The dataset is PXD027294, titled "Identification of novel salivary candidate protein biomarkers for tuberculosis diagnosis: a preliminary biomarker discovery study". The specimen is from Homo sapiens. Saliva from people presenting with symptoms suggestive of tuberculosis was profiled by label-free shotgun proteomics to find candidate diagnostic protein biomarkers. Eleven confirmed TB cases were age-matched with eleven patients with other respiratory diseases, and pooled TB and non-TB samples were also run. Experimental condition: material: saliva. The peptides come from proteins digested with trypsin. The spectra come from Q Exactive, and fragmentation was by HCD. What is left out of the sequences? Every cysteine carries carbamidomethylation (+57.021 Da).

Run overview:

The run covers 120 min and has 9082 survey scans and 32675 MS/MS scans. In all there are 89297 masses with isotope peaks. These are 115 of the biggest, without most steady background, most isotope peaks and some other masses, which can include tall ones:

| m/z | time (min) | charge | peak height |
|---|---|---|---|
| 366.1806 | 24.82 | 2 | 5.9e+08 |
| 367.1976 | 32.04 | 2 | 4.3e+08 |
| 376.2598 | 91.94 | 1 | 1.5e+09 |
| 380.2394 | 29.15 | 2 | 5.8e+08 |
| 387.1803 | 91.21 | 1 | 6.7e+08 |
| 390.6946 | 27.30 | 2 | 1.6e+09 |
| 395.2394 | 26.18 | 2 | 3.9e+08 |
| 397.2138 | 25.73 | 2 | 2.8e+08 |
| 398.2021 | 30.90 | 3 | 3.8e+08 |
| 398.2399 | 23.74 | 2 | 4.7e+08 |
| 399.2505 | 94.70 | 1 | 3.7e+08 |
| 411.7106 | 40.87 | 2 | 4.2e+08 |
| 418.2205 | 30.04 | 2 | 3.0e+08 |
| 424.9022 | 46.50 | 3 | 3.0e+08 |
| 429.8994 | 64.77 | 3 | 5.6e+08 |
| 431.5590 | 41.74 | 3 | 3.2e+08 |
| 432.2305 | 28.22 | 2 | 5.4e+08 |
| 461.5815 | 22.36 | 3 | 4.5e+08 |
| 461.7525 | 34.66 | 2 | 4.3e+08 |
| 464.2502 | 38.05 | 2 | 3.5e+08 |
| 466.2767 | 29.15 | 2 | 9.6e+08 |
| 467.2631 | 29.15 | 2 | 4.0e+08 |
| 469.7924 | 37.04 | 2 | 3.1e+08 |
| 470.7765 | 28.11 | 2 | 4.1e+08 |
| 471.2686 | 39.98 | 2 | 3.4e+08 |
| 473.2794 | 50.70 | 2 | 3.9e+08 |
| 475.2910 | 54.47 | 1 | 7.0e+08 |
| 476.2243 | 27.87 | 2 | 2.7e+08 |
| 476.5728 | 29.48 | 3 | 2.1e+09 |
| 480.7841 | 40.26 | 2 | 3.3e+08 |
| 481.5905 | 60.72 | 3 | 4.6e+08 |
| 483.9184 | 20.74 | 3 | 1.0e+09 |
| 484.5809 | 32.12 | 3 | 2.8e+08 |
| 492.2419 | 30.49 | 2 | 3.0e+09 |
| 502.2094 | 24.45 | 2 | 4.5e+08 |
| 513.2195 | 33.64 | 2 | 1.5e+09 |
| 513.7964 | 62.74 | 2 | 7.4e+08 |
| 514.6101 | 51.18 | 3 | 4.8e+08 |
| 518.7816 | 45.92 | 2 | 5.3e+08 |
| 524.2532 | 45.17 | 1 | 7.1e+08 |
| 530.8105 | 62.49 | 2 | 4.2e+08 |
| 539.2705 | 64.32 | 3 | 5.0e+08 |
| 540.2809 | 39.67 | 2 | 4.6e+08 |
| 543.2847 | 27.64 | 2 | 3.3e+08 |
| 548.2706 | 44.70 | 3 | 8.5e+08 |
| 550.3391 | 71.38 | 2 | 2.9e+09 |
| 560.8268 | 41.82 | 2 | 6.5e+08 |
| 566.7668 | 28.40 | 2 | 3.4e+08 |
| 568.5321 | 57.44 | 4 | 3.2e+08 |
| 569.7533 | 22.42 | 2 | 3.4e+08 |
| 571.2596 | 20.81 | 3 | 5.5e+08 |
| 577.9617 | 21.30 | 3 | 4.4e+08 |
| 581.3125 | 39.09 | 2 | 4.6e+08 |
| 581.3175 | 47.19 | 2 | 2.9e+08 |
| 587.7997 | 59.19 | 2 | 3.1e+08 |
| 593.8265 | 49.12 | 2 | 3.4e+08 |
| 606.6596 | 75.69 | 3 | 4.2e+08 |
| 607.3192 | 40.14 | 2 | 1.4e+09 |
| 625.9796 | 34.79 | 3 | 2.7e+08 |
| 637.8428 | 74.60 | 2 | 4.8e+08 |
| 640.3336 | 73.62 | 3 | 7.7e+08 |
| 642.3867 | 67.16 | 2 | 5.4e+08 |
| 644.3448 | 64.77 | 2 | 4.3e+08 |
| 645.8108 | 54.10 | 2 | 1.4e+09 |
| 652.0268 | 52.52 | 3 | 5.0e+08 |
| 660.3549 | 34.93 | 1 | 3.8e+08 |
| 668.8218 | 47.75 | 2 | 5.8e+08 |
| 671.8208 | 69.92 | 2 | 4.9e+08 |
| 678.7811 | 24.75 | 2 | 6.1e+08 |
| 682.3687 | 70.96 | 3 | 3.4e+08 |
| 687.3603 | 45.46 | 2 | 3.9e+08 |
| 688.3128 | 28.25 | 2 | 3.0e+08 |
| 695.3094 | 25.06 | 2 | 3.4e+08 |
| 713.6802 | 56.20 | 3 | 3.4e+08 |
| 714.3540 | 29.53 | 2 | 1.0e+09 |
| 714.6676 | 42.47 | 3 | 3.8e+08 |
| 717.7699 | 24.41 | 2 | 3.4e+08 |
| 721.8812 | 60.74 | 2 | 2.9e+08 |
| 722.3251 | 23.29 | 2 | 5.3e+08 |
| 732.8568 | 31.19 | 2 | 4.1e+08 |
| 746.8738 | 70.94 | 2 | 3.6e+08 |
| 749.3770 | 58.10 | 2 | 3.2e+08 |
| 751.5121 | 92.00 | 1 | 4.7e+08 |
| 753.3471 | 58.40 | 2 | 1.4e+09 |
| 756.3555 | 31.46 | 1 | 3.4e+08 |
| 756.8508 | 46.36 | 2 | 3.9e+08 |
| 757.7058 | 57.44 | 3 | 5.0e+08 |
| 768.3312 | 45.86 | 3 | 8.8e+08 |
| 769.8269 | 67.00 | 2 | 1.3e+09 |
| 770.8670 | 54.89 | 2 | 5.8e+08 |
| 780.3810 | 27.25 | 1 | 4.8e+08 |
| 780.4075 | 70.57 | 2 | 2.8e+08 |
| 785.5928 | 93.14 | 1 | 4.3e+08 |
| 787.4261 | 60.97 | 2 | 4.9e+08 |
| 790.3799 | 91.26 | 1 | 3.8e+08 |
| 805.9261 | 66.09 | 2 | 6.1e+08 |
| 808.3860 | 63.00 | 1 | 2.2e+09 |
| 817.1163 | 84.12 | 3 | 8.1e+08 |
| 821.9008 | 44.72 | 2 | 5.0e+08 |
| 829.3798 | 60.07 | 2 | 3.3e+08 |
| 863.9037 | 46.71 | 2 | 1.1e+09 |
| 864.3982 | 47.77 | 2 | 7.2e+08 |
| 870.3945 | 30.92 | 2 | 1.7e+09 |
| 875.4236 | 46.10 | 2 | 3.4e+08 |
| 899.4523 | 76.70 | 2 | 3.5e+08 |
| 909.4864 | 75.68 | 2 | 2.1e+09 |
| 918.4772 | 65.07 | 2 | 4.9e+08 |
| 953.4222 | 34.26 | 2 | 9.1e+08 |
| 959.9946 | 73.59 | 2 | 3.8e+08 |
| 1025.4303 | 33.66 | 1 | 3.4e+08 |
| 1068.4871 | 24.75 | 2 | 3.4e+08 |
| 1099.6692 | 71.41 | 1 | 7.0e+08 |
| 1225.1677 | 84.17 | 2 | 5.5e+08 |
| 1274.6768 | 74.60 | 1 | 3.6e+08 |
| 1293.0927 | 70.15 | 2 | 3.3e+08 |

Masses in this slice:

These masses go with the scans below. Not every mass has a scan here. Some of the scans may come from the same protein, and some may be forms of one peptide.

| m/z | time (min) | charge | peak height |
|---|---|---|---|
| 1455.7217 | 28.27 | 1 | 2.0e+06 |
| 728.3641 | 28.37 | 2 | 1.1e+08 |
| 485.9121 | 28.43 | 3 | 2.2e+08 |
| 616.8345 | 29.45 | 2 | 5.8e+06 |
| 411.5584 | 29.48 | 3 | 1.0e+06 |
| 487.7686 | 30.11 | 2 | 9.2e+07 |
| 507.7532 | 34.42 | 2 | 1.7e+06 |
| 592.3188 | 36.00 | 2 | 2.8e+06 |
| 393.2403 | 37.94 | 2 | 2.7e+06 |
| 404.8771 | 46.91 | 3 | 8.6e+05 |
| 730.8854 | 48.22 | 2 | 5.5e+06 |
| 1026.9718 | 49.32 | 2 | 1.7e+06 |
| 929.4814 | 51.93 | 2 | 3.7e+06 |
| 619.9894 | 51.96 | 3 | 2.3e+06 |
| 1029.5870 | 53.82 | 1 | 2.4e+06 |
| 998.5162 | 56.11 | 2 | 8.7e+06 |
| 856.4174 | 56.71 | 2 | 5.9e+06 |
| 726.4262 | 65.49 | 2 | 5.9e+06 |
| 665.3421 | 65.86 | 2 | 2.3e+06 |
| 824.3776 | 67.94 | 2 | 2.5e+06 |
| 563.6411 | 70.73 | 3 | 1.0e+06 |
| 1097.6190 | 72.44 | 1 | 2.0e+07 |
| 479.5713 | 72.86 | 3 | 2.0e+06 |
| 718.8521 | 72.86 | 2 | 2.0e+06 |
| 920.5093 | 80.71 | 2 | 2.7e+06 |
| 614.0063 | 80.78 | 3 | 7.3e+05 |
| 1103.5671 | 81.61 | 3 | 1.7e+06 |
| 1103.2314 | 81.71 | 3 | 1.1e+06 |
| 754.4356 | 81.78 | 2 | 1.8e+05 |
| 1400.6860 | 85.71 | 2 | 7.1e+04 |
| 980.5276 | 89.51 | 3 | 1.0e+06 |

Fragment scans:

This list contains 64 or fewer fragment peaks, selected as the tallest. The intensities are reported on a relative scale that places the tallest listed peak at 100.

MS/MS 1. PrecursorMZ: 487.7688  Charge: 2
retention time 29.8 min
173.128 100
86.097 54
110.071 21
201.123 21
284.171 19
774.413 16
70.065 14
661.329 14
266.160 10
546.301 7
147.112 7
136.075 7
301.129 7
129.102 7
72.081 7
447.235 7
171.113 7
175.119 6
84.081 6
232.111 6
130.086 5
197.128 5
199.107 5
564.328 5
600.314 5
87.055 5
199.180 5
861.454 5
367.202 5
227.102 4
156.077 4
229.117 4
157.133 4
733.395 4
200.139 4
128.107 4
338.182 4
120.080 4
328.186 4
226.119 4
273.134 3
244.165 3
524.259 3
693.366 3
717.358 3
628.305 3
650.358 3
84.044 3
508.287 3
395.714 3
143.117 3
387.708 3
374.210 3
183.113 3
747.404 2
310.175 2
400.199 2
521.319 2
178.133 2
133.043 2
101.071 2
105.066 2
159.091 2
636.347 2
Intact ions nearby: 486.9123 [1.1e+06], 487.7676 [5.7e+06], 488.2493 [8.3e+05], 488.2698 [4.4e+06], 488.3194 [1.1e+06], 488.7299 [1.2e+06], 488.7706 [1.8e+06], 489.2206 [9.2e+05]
Identified fragments: P immonium at 70.065, K-NH3 immonium at 84.081, L/I immonium at 86.097, N immonium at 87.055, F immonium at 120.080, y1-H2O+ at 129.102, y1-NH3+ at 130.086, y1+ at 147.112, a2+ at 200.139, y2-NH3+ at 201.123, y7++ at 374.210, y6+ at 650.358, y7+ at 747.404, y8+ at 861.454
Sequence: LNPGFDLAK, probability 50%

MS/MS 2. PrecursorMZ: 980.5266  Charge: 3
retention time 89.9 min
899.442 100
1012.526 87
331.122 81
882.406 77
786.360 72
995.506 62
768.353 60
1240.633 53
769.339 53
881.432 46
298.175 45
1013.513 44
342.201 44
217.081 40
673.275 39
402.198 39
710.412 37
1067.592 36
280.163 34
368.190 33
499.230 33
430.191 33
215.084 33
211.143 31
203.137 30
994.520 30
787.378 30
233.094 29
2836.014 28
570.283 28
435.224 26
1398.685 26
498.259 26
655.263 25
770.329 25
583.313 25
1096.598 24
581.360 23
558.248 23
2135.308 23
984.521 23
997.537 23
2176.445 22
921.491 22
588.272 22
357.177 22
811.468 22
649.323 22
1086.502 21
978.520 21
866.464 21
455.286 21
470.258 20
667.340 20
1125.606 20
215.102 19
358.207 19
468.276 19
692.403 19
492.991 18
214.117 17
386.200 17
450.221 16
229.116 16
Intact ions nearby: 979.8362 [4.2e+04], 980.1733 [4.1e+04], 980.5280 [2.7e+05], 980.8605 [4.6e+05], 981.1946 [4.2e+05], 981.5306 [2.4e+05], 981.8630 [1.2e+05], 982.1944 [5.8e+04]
Identified fragments: y2+ at 203.137, internal-PL at 211.143, internal-NV at 214.117, internal-MT-H2O at 215.084, internal-DV at 215.102, b2+ at 217.081, internal-DL at 229.116, internal-MT at 233.094, internal-PLS-H2O at 280.163, internal-PLS at 298.175, b3+ at 331.122, internal-DLL at 342.201, internal-QDL at 357.177, a4+ at 402.198, b4+ at 430.191, y4+ at 435.224, internal-DLLL at 455.286, internal-PLSLG at 468.276, internal-QDLL at 470.258, b5+ at 558.248, internal-PLSLGL at 581.360, b6-H2O+ at 655.263, b6+ at 673.275, b7-H2O+ at 768.353, b7-NH3+ at 769.339, b7+ at 786.360, b8-H2O+ at 881.432, b8-NH3+ at 882.406, b8+ at 899.442, b9-H2O+ at 994.520, b9-NH3+ at 995.506, b9+ at 1012.526, b10+ at 1125.606, b11+ at 1240.633
Sequence: SENVQDLLLLDVAPLSLGLETAGGVMTAL, probability 90%

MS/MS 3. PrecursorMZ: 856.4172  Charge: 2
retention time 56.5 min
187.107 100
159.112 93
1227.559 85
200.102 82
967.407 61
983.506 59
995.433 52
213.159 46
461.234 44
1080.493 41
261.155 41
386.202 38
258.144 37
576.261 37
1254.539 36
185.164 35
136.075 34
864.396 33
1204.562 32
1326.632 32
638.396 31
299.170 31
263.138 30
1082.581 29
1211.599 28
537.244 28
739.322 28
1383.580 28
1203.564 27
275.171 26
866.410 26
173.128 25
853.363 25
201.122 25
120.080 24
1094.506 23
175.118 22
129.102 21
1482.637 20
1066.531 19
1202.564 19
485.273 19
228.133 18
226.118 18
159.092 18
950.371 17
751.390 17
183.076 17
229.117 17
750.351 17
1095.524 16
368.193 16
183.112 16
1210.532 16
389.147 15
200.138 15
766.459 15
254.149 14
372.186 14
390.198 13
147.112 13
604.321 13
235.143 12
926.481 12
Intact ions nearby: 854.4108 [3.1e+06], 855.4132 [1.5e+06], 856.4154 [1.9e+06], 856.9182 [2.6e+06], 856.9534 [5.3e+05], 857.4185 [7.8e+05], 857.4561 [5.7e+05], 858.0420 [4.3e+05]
Identified fragments: F immonium at 120.080, y1-H2O+ at 129.102, Y immonium at 136.075, y1+ at 147.112, a2+ at 159.112, b2+ at 187.107, internal-AQ at 200.102, internal-QV-CO at 200.138, internal-QV at 228.133, b3+ at 258.144, y2+ at 261.155, internal-VAQ at 299.170, b4-H2O+ at 368.193, y3-H2O+ at 372.186, b4+ at 386.202, y3+ at 390.198, y4+ at 461.234, b5+ at 485.273, y5+ at 576.261, y6+ at 739.322, y7+ at 853.363, y8+ at 967.407, y9+ at 1080.493, y10-NH3+ at 1210.532, y10+ at 1227.559, y11+ at 1326.632
Sequence: SVAQVFLNNYDAENK, probability 99%

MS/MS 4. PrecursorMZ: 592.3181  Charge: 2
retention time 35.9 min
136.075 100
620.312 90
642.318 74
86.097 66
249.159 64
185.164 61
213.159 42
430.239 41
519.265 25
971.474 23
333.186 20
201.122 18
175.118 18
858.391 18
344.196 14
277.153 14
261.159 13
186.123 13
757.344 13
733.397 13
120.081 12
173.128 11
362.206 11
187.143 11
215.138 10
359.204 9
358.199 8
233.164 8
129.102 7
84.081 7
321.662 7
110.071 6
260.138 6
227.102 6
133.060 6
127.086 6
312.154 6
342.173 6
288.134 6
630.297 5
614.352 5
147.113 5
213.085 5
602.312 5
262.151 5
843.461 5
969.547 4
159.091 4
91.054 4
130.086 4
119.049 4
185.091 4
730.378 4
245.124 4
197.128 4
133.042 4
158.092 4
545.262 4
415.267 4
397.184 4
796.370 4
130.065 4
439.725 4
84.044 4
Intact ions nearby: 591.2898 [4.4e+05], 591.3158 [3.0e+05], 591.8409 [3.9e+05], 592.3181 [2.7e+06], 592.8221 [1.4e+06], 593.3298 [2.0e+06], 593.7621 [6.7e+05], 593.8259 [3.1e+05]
Identified fragments: L/I immonium at 86.097, y1-NH3+ at 158.092, y1+ at 175.118, a2+ at 185.164, b2+ at 213.159, y2-NH3+ at 245.124, y2+ at 262.151, y6++ at 321.662, y3-NH3+ at 342.173, y3+ at 359.204, y4+ at 430.239, y5+ at 545.262, y6+ at 642.318, y7+ at 757.344, y8+ at 858.391, y9+ at 971.474
Sequence: LVLTDPDAPSR, probability 99%

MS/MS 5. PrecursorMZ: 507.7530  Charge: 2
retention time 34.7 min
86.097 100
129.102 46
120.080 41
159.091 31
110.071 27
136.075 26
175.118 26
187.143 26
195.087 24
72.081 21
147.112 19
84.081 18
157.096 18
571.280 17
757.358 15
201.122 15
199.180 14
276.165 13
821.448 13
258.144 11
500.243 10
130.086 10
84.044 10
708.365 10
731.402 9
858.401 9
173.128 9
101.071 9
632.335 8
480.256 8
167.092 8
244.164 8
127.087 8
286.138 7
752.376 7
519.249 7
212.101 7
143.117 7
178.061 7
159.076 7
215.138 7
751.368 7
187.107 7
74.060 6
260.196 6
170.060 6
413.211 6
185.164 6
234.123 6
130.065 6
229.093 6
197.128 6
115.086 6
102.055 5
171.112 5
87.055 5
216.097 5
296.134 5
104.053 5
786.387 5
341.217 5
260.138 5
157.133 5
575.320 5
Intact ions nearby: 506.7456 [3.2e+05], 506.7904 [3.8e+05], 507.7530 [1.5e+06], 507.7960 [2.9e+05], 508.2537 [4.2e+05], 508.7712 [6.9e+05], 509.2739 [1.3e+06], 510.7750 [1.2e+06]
Identified fragments: T immonium at 74.060, E-H2O immonium at 84.044, K-NH3 immonium at 84.081, L/I immonium at 86.097, E immonium at 102.055, H immonium at 110.071, a1+ at 129.102, y1-NH3+ at 130.086, y1+ at 147.112, b1+ at 157.096, W immonium at 159.091, b2+ at 258.144, internal-ASH at 296.134, y3+ at 413.211, y4+ at 500.243, y5+ at 571.280, y6+ at 757.358, y7+ at 858.401
Sequence: [+43.0058]-LTWASHEK, probability 85%

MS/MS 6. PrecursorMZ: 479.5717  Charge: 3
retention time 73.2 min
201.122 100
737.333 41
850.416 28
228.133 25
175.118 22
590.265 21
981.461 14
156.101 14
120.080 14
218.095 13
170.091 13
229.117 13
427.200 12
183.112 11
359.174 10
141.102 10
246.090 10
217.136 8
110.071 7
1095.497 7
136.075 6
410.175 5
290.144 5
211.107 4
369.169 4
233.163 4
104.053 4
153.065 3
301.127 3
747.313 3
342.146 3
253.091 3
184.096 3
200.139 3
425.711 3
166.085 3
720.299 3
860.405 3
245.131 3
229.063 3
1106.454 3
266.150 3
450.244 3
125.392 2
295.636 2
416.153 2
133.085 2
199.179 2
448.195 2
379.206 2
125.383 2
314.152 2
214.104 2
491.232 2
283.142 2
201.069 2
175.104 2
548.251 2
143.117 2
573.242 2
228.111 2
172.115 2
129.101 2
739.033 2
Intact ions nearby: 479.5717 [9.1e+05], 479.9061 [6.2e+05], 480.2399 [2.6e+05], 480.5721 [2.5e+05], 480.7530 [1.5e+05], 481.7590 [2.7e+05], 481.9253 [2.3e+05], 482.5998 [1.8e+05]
Identified fragments: M immonium at 104.053, H immonium at 110.071, F immonium at 120.080, Y immonium at 136.075, y1+ at 175.118, internal-IN-CO at 200.139, a2+ at 201.122, b2-H2O+ at 211.107, y3++ at 214.104, internal-ML-CO at 217.136, internal-NM-CO at 218.095, internal-IN at 228.133, b2+ at 229.117, internal-ML at 245.131, internal-NM at 246.090, internal-HD at 253.091, y2+ at 290.144, y4++ at 295.636, internal-YH at 301.127, internal-INM at 359.174, y5++ at 369.169, y3-NH3+ at 410.175, internal-YHD at 416.153, y6++ at 425.711, y3+ at 427.200, internal-FYH at 448.195, y7++ at 491.232, y8++ at 548.251, y4-NH3+ at 573.242, y4+ at 590.265, y5-NH3+ at 720.299, y5+ at 737.333, y6+ at 850.416, y7+ at 981.461, y8+ at 1095.497
Sequence: DIINMLFYHDR, probability 99%

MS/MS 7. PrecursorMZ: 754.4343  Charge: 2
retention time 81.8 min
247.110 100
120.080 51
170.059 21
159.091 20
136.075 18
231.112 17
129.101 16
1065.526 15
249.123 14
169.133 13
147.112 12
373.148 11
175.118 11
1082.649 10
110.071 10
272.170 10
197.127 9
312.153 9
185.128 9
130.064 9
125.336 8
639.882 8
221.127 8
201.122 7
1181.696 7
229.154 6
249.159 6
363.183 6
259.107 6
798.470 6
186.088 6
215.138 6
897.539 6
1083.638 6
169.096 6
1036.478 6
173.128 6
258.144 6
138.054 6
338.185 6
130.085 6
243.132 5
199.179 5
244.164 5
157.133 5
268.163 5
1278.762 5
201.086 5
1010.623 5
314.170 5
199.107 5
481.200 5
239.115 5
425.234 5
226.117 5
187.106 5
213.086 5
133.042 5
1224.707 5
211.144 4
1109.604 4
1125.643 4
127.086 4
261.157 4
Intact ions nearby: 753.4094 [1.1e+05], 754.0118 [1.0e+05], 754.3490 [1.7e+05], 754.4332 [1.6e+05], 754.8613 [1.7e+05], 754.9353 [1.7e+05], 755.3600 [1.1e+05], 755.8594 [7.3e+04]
Identified fragments: W immonium at 159.091, y1+ at 175.118, y2+ at 272.170, y6+ at 798.470, y7+ at 897.539, y8+ at 1010.623, y9+ at 1125.643, y10+ at 1224.707
Sequence: WPVDLVEK[+43.0058]LLPR, probability 40%

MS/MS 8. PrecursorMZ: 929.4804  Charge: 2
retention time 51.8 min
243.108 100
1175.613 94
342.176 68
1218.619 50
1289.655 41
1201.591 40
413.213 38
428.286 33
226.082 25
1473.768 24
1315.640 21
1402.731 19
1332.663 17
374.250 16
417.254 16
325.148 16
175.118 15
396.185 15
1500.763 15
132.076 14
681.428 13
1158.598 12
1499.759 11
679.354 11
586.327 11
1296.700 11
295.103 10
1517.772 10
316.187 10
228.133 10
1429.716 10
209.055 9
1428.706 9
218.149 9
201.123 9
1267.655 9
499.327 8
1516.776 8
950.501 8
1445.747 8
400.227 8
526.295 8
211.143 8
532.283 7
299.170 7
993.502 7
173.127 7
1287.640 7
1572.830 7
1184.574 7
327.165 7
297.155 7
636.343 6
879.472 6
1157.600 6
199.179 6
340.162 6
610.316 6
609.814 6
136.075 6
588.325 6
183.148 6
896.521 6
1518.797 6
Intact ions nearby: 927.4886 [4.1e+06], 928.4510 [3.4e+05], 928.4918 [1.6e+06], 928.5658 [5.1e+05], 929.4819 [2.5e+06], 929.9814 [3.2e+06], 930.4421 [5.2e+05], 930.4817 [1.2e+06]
Identified fragments: internal-TV-CO at 173.127, y1+ at 175.118, internal-TV at 201.123, b2-NH3+ at 226.082, internal-QV at 228.133, b2+ at 243.108, internal-QVA at 299.170, b3-NH3+ at 325.148, internal-NPQ at 340.162, b3+ at 342.176, b4-NH3+ at 396.185, y3-NH3+ at 400.227, b4+ at 413.213, y3+ at 417.254, b5+ at 526.295, y4+ at 532.283, y10++ at 609.814, y10++ isotope at 610.316, y5+ at 679.354, y7+ at 879.472, y8+ at 993.502, y10-NH3+ at 1201.591, y10+ at 1218.619, y11-NH3+ at 1315.640, y11+ at 1332.663, y12-NH3+ at 1428.706, y12-NH3+ isotope at 1429.716, y12+ at 1445.747, y13-NH3+ at 1499.759, y13-NH3+ isotope at 1500.763, y13+ at 1516.776, y13+ isotope at 1517.772
Sequence: NQVALNPQNTVFDAK[+43.0058]R, probability 90%

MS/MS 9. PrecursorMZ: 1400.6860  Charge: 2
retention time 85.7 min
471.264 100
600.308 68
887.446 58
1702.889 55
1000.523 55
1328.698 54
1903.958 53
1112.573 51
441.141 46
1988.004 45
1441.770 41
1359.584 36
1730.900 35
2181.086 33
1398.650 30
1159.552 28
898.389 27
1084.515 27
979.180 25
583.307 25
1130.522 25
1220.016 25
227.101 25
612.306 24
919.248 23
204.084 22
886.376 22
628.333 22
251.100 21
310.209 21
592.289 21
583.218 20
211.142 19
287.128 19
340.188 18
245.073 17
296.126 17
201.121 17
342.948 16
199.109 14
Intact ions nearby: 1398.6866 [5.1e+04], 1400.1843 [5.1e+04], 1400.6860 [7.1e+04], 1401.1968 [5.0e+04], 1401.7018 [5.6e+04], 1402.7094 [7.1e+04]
Identified fragments: y4+ at 471.264, y5+ at 600.308, y8+ at 887.446, b8+ at 898.389, y9+ at 1000.523, y12+ at 1328.698, b12+ at 1359.584, y13+ at 1441.770, y15+ at 1702.889, y19+ at 2181.086
Sequence: VFQSSAN[+0.9840]YAENFIQSIISTVEPAQR, probability 60%; alternatively VFQ[+0.9840]SSANYAENFIQSIISTVEPAQR, probability 10%
The site of the modification is ambiguous.

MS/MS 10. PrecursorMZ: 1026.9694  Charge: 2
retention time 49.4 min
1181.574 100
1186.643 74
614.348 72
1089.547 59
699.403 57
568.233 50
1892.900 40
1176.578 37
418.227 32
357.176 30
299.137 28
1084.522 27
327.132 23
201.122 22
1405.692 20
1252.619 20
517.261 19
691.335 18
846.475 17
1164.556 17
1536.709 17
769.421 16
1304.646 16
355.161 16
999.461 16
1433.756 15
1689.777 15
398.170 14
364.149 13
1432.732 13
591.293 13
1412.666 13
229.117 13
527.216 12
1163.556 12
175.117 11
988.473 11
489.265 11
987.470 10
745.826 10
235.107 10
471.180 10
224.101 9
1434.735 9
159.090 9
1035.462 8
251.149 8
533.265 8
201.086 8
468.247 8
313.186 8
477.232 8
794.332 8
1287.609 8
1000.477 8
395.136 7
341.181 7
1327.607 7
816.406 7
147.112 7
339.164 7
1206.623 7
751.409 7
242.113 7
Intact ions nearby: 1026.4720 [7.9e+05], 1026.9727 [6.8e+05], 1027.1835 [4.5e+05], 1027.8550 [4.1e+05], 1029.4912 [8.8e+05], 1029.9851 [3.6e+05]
Identified fragments: y1+ at 175.117, internal-DIQ at 357.176, y5+ at 533.265, y7+ at 691.335, y11+ at 1089.547, y12+ at 1176.578, y13-NH3+ at 1287.609, y13+ at 1304.646, y14+ at 1405.692, y15+ at 1536.709, y18+ at 1892.900
Sequence: CDIQMTQSPSTLSASVGDR, probability 99%
Likely interfering peptide: YYAELCAPPGNSDPEQLK [z=2] - y1+ at 147.112, b2+ at 327.132, b3+ at 398.170, y5+ at 614.348, y7+ at 816.406, y9+ at 987.470, y10+ at 1084.522, y11+ at 1181.574

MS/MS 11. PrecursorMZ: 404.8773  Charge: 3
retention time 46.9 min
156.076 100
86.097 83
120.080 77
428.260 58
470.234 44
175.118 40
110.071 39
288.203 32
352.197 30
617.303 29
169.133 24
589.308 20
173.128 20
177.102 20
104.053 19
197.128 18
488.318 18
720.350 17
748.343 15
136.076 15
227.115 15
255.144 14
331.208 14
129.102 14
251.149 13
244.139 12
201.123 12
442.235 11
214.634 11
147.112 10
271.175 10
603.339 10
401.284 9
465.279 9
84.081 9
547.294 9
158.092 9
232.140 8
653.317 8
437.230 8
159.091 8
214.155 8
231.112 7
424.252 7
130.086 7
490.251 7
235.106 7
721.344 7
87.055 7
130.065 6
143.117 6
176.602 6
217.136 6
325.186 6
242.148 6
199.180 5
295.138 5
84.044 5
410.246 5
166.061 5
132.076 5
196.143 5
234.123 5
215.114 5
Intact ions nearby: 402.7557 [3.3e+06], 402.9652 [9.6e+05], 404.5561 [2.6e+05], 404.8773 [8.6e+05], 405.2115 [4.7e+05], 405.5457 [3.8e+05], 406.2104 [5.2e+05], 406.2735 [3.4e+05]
Identified fragments: E-H2O immonium at 84.044, L/I immonium at 86.097, M immonium at 104.053, H immonium at 110.071, F immonium at 120.080, y1+ at 156.076, internal-PV-CO at 169.133, y3++ at 176.602, internal-PV at 197.128, b2-NH3+ at 227.115, b2+ at 244.139, y2+ at 255.144, y3+ at 352.197, y4+ at 465.279, b4+ at 470.234, a5+ at 589.308, b5+ at 617.303, a6+ at 720.350, b6+ at 748.343
Sequence: SRPEFMLPVH, probability 99%

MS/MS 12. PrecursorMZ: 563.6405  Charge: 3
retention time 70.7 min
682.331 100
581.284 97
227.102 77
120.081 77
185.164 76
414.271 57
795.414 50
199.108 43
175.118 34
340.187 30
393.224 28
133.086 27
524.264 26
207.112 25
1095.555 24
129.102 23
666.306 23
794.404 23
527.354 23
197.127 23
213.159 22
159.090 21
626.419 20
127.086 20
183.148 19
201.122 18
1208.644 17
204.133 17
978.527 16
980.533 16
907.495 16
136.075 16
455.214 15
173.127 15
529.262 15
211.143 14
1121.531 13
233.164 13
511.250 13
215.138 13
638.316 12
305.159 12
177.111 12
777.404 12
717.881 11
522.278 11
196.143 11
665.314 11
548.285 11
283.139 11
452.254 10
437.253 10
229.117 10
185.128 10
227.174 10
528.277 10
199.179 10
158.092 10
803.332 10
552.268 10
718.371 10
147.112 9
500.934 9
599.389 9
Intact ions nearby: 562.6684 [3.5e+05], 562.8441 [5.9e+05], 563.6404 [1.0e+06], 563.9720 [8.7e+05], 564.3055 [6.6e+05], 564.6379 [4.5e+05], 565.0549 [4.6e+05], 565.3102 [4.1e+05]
Identified fragments: F immonium at 120.081, y1-H2O+ at 129.102, y1+ at 147.112, y2+ at 204.133, y4+ at 414.271, y5+ at 527.354, y6+ at 626.419, b9+ at 803.332
Sequence: ICEASGGGAFLVLPLGK, probability 90%

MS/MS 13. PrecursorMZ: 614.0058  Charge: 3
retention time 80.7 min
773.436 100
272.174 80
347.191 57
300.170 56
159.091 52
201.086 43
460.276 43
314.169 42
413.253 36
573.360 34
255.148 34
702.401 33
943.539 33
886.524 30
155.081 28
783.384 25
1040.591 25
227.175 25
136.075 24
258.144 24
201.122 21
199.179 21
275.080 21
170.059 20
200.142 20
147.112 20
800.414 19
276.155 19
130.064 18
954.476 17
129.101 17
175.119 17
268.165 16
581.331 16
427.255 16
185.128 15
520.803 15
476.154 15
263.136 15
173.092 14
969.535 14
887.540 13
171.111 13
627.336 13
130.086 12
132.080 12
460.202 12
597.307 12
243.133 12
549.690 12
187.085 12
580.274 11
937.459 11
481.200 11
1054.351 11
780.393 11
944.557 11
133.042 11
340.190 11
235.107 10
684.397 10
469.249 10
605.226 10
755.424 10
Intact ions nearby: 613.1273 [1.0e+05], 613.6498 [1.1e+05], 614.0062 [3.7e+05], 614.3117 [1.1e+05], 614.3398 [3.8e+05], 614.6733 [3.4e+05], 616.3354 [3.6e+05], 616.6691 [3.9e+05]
Identified fragments: y1-H2O+ at 129.101, y1-NH3+ at 130.086, C(cam) immonium at 133.042, y1+ at 147.112, internal-PG at 155.081, W immonium at 159.091, internal-GL at 171.111, internal-AE-CO at 173.092, internal-LA at 185.128, internal-LL-CO at 199.179, internal-AE at 201.086, internal-LL at 227.175, internal-EL at 243.133, y2-H2O+ at 258.144, internal-PGL at 268.165, a2+ at 272.174, internal-CN at 275.080, y2+ at 276.155, b2+ at 300.170, internal-LAE at 314.169, y3+ at 347.191, b3+ at 413.253, internal-LAEL at 427.255, y4+ at 460.276, y10++ at 520.803, y5+ at 573.360, internal-PGLAEL at 581.331, y6-H2O+ at 684.397, y6+ at 702.401, y7-H2O+ at 755.424, y7+ at 773.436, b6-NH3+ at 783.384, b6+ at 800.414, y8+ at 886.524, b8-NH3+ at 937.459, y9+ at 943.539, b8+ at 954.476, y10+ at 1040.591
Sequence: WLLLCNPGLAELIAEK, probability 99%

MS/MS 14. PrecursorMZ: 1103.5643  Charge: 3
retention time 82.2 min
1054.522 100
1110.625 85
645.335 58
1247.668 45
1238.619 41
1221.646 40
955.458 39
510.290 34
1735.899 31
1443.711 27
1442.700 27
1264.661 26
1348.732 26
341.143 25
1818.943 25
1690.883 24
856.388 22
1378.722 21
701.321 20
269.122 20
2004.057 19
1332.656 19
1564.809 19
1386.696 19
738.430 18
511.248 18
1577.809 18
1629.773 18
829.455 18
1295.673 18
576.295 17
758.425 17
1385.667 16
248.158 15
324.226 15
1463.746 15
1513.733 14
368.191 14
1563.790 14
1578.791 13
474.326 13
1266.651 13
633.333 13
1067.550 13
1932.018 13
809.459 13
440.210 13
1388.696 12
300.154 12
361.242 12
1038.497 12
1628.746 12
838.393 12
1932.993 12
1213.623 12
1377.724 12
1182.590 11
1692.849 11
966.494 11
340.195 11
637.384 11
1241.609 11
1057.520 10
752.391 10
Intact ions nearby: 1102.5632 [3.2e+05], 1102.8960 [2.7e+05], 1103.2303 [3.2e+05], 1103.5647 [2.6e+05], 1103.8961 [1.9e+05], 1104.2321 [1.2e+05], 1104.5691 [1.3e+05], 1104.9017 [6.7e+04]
Identified fragments: b4-H2O+ at 269.122, internal-PDQ at 341.143, b5-H2O+ at 368.191, internal-PDQV at 440.210, internal-PDQVA at 511.248, y5+ at 645.335, b8-H2O+ at 701.321, y6+ at 758.425, y7+ at 829.455, y10+ at 1110.625, y22++ at 1221.646, y11+ at 1247.668, y12+ at 1348.732, y13+ at 1463.746, y14+ at 1577.809, y15+ at 1690.883, y16+ at 1818.943, y17+ at 1932.018
Sequence: GAGTVFDAFPDQVAIQLNDTHPALAIPELMR via the M+1 peak, probability 85%

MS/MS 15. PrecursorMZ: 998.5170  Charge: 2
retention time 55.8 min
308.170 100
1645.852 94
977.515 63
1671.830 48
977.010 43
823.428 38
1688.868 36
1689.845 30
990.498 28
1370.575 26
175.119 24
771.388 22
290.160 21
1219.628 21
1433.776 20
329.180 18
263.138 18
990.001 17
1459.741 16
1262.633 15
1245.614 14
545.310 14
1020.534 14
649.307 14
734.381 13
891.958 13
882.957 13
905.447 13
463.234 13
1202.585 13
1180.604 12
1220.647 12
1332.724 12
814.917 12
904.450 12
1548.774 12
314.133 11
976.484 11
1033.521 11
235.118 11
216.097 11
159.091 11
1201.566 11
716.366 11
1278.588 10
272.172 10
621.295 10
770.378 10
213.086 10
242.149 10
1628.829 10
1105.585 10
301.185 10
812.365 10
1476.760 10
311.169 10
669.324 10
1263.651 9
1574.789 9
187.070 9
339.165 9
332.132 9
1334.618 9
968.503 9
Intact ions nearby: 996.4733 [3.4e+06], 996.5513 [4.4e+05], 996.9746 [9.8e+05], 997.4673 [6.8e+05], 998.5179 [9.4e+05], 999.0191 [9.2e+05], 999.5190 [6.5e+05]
Identified fragments: y1+ at 175.119, b3-H2O+ at 290.160, b3+ at 308.170, internal-TLN-H2O at 311.169, internal-PDT at 314.133, internal-TLN at 329.180, b6+ at 621.295, b7-H2O+ at 716.366, b7+ at 734.381, y15-H2O++ at 904.450, b9+ at 976.484, precursor-NH3++ at 990.001, precursor-NH3++ isotope at 990.498, y8+ at 1020.534, b10+ at 1033.521, y10-NH3+ at 1245.614, y10+ at 1262.633, y12-NH3+ at 1459.741, y12+ at 1476.760, y13-NH3+ at 1574.789, y14-NH3+ at 1671.830, y14+ at 1688.868
Sequence: LGHPDTLNQGEFK[+43.0058]ELVR, probability 35%

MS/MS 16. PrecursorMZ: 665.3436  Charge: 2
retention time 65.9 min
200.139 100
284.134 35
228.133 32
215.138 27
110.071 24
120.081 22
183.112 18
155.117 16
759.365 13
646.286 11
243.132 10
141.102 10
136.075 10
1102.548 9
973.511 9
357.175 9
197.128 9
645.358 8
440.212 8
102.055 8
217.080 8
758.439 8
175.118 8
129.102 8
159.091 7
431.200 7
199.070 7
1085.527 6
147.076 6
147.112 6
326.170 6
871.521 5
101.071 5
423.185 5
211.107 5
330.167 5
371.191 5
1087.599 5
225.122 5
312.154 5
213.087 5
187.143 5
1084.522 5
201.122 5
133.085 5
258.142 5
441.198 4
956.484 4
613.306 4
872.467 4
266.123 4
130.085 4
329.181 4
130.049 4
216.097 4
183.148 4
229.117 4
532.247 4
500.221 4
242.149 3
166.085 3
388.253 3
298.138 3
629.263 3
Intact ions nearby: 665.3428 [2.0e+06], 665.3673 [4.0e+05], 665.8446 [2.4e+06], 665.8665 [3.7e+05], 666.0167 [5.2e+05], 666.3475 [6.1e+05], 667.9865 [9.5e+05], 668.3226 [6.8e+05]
Identified fragments: Q immonium at 101.071, E immonium at 102.055, H immonium at 110.071, F immonium at 120.081, y1-NH3+ at 130.049, y1+ at 147.076, internal-TI-CO at 187.143, internal-TI-H2O at 197.128, a2+ at 200.139, b2-NH3+ at 211.107, internal-TI at 215.138, internal-NT at 216.097, internal-IE-H2O at 225.122, b2+ at 228.133, internal-IE at 243.132, y2-H2O+ at 266.123, y2+ at 284.134, a3+ at 329.181, b3+ at 357.175, y6-H2O++ at 371.191, y3+ at 431.200, b4-H2O+ at 440.212, b4-NH3+ at 441.198, internal-NTFH at 500.221, y4+ at 532.247, y5-NH3+ at 629.263, y5+ at 646.286, y6+ at 759.365, y7+ at 872.467, y8-NH3+ at 956.484, y8+ at 973.511, y9-H2O+ at 1084.522, y9-NH3+ at 1085.527, y9+ at 1102.548
Sequence: NIETIINTFHQ, probability 99%

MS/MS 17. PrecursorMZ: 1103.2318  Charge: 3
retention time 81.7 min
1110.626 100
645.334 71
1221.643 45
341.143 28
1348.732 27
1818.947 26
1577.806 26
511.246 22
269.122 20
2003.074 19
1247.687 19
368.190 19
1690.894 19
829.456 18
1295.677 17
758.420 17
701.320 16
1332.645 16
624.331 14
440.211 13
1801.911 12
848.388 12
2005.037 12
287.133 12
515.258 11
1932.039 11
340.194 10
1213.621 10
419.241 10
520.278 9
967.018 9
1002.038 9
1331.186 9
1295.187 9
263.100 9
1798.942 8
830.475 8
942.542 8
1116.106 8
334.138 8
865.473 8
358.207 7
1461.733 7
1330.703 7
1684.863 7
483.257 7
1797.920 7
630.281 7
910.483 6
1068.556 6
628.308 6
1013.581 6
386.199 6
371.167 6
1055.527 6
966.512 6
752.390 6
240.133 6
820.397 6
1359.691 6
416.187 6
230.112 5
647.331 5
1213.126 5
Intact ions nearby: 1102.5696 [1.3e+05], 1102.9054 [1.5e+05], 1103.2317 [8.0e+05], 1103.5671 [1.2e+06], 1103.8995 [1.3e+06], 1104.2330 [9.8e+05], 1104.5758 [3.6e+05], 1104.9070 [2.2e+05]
Identified fragments: internal-AGT at 230.112, internal-FD at 263.100, b4-H2O+ at 269.122, b4+ at 287.133, internal-FDA at 334.138, internal-PDQ at 341.143, a5+ at 358.207, b5-H2O+ at 368.190, b5+ at 386.199, y3+ at 419.241, internal-PDQV at 440.211, internal-PDQVA at 511.246, b6-H2O+ at 515.258, internal-PDQVAI at 624.331, y5-NH3+ at 628.308, b7-H2O+ at 630.281, y5+ at 645.334, b8-H2O+ at 701.320, y6+ at 758.420, y7+ at 829.456, b9-H2O+ at 848.388, y8+ at 942.542, y17++ at 966.512, y17++ isotope at 967.018, y18++ at 1002.038, y9+ at 1013.581, y10+ at 1110.626, y22-NH3++ at 1213.126, y22-NH3++ isotope at 1213.621, y22++ at 1221.643, y11+ at 1247.687, y23++ at 1295.187, y24++ at 1330.703, y12+ at 1348.732, y26++ at 1461.733, y14+ at 1577.806, y15+ at 1690.894, y16-NH3+ at 1801.911, y16+ at 1818.947, y17+ at 1932.039, y18+ at 2003.074
Sequence: GAGTVFDAFPDQVAIQLNDTHPALAIPELMR, probability 99%

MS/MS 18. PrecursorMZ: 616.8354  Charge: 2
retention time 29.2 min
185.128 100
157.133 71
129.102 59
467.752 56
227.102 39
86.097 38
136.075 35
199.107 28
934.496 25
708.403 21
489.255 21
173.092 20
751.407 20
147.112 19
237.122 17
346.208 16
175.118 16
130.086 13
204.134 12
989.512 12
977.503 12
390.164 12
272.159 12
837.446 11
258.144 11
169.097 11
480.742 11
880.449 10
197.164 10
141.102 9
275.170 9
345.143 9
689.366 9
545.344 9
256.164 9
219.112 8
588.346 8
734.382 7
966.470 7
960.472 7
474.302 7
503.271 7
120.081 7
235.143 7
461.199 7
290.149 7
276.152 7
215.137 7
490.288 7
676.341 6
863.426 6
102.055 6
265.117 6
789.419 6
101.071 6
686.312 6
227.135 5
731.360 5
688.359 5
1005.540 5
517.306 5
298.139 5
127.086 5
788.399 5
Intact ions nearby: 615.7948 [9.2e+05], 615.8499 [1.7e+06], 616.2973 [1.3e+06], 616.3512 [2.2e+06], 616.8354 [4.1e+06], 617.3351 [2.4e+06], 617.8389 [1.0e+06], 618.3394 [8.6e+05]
Identified fragments: L/I immonium at 86.097, E immonium at 102.055, y1-H2O+ at 129.102, y1-NH3+ at 130.086, Y immonium at 136.075, internal-AP-CO at 141.102, y1+ at 147.112, a2+ at 157.133, internal-AP at 169.097, b2+ at 185.128, internal-PE-CO at 199.107, y2+ at 204.134, internal-PE at 227.102, b3+ at 256.164, y3-NH3+ at 258.144, y3+ at 275.170, internal-APE at 298.139, y4+ at 346.208, internal-PEY at 390.164, internal-APEY at 461.199, y9-NH3++ at 480.742, y9++ at 489.255, y5+ at 517.306, y6+ at 588.346, y7-NH3+ at 734.382, y7+ at 751.407, y8-NH3+ at 863.426, y8+ at 880.449, y9-NH3+ at 960.472, y9+ at 977.503
Sequence: ALAPEYAK[+43.0058]AAGK, probability 90%

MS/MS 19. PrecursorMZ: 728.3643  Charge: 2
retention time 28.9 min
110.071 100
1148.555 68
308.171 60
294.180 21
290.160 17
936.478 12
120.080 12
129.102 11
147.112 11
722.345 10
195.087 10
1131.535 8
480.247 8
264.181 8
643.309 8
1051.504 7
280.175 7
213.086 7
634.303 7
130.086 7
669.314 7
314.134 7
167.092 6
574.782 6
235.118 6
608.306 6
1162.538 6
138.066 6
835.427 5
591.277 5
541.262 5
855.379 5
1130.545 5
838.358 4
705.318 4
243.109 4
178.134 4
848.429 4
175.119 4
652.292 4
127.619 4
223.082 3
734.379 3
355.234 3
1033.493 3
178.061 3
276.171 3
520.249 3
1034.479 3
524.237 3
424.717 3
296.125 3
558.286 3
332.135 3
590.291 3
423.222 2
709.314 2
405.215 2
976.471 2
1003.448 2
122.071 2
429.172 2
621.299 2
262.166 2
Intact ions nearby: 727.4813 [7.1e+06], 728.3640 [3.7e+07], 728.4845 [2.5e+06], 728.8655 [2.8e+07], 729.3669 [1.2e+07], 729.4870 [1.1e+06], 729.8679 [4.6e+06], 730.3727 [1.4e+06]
Identified fragments: H immonium at 110.071, F immonium at 120.080, y1-H2O+ at 129.102, y1-NH3+ at 130.086, y1+ at 147.112, internal-GH-CO at 167.092, internal-GH at 195.087, internal-PD at 213.086, internal-HP at 235.118, internal-NQ at 243.109, y2-H2O+ at 276.171, a3+ at 280.175, b3-H2O+ at 290.160, y2+ at 294.180, internal-PDT-H2O at 296.125, b3+ at 308.171, internal-PDT at 314.134, y3-H2O+ at 405.215, y3+ at 423.222, b8++ at 424.717, internal-NQGE at 429.172, y4+ at 480.247, b5+ at 520.249, internal-PDTLN at 541.262, y10++ at 574.782, y5-H2O+ at 590.291, y5-NH3+ at 591.277, y5+ at 608.306, b6+ at 621.299, y11-H2O++ at 634.303, y11++ at 643.309, internal-PDTLNQ at 669.314, y6-NH3+ at 705.318, y6+ at 722.345, b7+ at 734.379, y7+ at 835.427, b8+ at 848.429, y8+ at 936.478, b9+ at 976.471, b10+ at 1033.493, y9-NH3+ at 1034.479, y9+ at 1051.504, y10-H2O+ at 1130.545, y10-NH3+ at 1131.535, y10+ at 1148.555, b11+ at 1162.538
Sequence: LGHPDTLNQGEFK, probability 99%

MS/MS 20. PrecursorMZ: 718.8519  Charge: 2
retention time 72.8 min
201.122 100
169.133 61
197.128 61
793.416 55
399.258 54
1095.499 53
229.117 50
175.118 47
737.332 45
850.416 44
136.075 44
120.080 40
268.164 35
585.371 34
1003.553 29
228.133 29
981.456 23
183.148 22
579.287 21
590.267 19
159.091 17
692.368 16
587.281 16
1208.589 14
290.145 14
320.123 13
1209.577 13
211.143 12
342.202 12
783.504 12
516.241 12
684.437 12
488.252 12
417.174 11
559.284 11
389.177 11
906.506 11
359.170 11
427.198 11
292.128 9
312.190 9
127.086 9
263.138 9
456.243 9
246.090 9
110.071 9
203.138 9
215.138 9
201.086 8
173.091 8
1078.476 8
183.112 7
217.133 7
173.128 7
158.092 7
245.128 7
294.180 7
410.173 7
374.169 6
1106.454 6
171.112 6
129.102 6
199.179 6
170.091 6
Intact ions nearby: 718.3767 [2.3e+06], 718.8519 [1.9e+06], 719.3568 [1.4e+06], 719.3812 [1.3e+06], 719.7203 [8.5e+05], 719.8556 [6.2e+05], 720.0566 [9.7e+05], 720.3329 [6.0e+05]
Same neutral mass as scan 6, in a different charge state and at about the same time. The peaks in common include scan 6's y1+, y2+, y3+, y4+, y5+, y6+, y7+ and y8+.
Identified fragments: H immonium at 110.071, F immonium at 120.080, Y immonium at 136.075, y1-NH3+ at 158.092, y1+ at 175.118, a2+ at 201.122, internal-IN at 228.133, b2+ at 229.117, internal-NM at 246.090, y2+ at 290.145, b3+ at 342.202, internal-INM at 359.170, y3-NH3+ at 410.173, y3+ at 427.198, b4+ at 456.243, a5+ at 559.284, b5+ at 587.281, y4+ at 590.267, y5+ at 737.332, y6+ at 850.416, y7+ at 981.456, y8-NH3+ at 1078.476, y8+ at 1095.499, y9+ at 1208.589
Sequence: DIINMLFYHDR, probability 99%

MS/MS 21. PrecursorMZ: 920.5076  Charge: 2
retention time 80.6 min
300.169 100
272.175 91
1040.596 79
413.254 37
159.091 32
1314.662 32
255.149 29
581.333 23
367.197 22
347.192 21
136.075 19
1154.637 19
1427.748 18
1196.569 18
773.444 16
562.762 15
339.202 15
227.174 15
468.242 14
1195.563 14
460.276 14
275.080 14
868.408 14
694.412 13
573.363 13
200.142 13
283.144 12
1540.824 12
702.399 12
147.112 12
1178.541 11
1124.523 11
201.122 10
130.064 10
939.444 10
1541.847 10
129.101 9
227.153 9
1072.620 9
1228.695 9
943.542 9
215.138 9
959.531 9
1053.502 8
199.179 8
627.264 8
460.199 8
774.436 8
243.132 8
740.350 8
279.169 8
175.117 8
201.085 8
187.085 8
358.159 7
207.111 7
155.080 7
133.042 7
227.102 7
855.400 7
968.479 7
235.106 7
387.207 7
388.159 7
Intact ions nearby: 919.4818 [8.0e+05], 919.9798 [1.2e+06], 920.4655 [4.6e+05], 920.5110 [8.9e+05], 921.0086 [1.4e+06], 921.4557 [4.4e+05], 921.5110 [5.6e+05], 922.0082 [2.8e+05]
Same neutral mass as scan 13, in a different charge state and at about the same time. Shared peaks include scan 13's y1+, y3+, y4+, y5+, y6+, y7+, y9+ and y10+.
Identified fragments: y1-H2O+ at 129.101, C(cam) immonium at 133.042, y1+ at 147.112, internal-PG at 155.080, W immonium at 159.091, internal-LL-CO at 199.179, internal-AE at 201.085, internal-EL-CO at 215.138, internal-LL at 227.174, internal-EL at 243.132, a2+ at 272.175, internal-CN at 275.080, b2+ at 300.169, internal-PGLA at 339.202, y3+ at 347.192, internal-LLC at 387.207, b3+ at 413.254, y4+ at 460.276, internal-PGLAE at 468.242, y5+ at 573.363, y6+ at 702.399, y7+ at 773.444, y9+ at 943.542, y10+ at 1040.596, y11+ at 1154.637, y12+ at 1314.662, y13+ at 1427.748, y14+ at 1540.824
Sequence: WLLLCNPGLAELIAEK, probability 99%

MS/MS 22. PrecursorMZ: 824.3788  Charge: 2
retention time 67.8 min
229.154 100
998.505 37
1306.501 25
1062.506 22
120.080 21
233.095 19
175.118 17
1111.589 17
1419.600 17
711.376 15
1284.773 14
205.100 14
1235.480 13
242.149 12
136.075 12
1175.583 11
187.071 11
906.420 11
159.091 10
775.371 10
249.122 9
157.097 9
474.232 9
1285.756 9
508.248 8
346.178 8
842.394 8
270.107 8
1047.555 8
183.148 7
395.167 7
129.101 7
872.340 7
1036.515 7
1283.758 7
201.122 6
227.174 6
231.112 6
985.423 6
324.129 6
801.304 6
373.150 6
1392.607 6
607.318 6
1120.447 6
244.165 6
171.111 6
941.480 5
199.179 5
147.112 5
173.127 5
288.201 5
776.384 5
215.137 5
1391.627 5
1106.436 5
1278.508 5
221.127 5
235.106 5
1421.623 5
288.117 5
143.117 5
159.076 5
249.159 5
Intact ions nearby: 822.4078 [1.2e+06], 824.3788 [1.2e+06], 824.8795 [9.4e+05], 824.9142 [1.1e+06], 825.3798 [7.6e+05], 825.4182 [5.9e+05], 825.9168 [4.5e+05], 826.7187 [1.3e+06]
Identified fragments: F immonium at 120.080, a2+ at 159.076, b2+ at 187.071, y2+ at 229.154, b3-H2O+ at 270.107, b3+ at 288.117, internal-GHE at 324.129, internal-GHEA at 395.167, b10+ at 1106.436, b11+ at 1235.480, b12+ at 1306.501, b13+ at 1419.600
Sequence: GETFSCMVGHEALPL, probability 80%

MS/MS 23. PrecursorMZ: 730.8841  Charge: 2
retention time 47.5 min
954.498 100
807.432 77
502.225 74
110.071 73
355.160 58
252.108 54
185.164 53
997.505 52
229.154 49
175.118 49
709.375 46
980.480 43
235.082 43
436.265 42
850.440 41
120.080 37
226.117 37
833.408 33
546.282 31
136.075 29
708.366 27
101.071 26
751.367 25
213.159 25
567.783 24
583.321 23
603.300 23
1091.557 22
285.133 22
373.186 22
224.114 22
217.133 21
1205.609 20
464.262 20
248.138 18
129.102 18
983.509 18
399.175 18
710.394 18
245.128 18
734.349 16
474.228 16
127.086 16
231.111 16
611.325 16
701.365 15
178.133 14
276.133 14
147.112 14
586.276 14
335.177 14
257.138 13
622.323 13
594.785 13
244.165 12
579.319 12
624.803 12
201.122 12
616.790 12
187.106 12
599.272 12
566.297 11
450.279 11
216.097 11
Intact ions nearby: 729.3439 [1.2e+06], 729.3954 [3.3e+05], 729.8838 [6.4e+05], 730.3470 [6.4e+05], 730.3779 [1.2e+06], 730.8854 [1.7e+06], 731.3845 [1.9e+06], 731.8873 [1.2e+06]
Identified fragments: H immonium at 110.071, F immonium at 120.080, y1+ at 175.118, a2+ at 185.164, b2+ at 213.159, internal-NHF at 399.175, a4+ at 436.265, b4+ at 464.262, y8++ at 567.783, b5+ at 611.325, y4+ at 622.323, y9++ at 624.803, b6+ at 710.394, y5-NH3+ at 734.349, y5+ at 751.367, y6-NH3+ at 833.408, y6+ at 850.440, y7-NH3+ at 980.480, y7+ at 997.505
Sequence: LVNHFVEEFK[+43.0058]R, probability 25%

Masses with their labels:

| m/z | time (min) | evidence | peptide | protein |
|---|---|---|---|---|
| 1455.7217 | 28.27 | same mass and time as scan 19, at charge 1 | LGHPDTLNQGEFK | S100A9 |
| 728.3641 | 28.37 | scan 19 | LGHPDTLNQGEFK | S100A9 |
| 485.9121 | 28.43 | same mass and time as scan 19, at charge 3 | LGHPDTLNQGEFK | S100A9 |
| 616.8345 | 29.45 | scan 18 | ALAPEYAK[+43.0058]AAGK | P4HB |
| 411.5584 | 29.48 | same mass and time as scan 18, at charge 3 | ALAPEYAK[+43.0058]AAGK | P4HB |
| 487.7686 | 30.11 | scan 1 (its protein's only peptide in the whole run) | LNPGFDLAK (uncertain) | PLAGL1, if the peptide is right (rests on one peptide) |
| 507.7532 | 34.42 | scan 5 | [+43.0058]-LTWASHEK | S100A9 |
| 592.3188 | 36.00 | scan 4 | LVLTDPDAPSR | PEBP1 |
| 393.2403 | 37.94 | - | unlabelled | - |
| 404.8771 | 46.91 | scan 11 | SRPEFMLPVH | PYGL |
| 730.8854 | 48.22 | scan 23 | LVNHFVEEFK[+43.0058]R (only a guess) | HSPA1A, if the peptide is right |
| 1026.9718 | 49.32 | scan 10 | CDIQMTQSPSTLSASVGDR | IGKV1-5 |
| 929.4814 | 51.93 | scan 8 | NQVALNPQNTVFDAK[+43.0058]R | HSPA1A |
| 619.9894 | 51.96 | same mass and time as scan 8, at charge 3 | NQVALNPQNTVFDAK[+43.0058]R | HSPA1A |
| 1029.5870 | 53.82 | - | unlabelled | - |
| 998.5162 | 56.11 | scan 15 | LGHPDTLNQGEFK[+43.0058]ELVR (only a guess) | S100A9, if the peptide is right |
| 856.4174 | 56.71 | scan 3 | SVAQVFLNNYDAENK | PRTN3 |
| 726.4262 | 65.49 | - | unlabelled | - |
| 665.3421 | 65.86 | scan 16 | NIETIINTFHQ | S100A9 |
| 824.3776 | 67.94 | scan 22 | GETFSCMVGHEALPL (uncertain) | Immunoglobulin alpha-2 heavy chain (P0DOX2) (or a close relative), if the peptide is right |
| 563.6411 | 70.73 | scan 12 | ICEASGGGAFLVLPLGK | CORO1A |
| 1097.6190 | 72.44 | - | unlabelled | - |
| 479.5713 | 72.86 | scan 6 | DIINMLFYHDR | PYGL |
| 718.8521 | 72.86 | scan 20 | DIINMLFYHDR | PYGL |
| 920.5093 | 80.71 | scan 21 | WLLLCNPGLAELIAEK | PYGL |
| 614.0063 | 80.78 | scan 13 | WLLLCNPGLAELIAEK | PYGL |
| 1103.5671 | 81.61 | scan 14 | GAGTVFDAFPDQVAIQLNDTHPALAIPELMR via the M+1 peak | PYGL |
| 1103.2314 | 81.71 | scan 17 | GAGTVFDAFPDQVAIQLNDTHPALAIPELMR | PYGL |
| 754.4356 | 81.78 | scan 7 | WPVDLVEK[+43.0058]LLPR (only a guess) | PYGL, if the peptide is right |
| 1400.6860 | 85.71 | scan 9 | VFQSSAN[+0.9840]YAENFIQSIISTVEPAQR (uncertain) | PGM1, if the peptide is right |
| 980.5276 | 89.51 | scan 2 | SENVQDLLLLDVAPLSLGLETAGGVMTAL | HSPA1A |

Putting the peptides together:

- Scans 2 and 8: 2 peptides of Heat shock 70 kDa protein 1A (HSPA1A, P0DMV8). These scans cover residues 57-72 and 385-413 of its 641 residues. Scan 23 may belong here too.
- Scans 5, 16 and 19: 3 peptides of Protein S100-A9 (S100A9, P06702). These scans cover residues 11-21, 26-38 and 86-93 of its 114 residues. Scan 15 may belong here too.
- Scans 6, 11, 13, 14, 17, 20 and 21: 4 peptides of Glycogen phosphorylase, liver form (PYGL, P06737). These scans cover residues 193-202, 322-352, 492-507 and 761-771 of its 847 residues. Scan 7 may belong here too.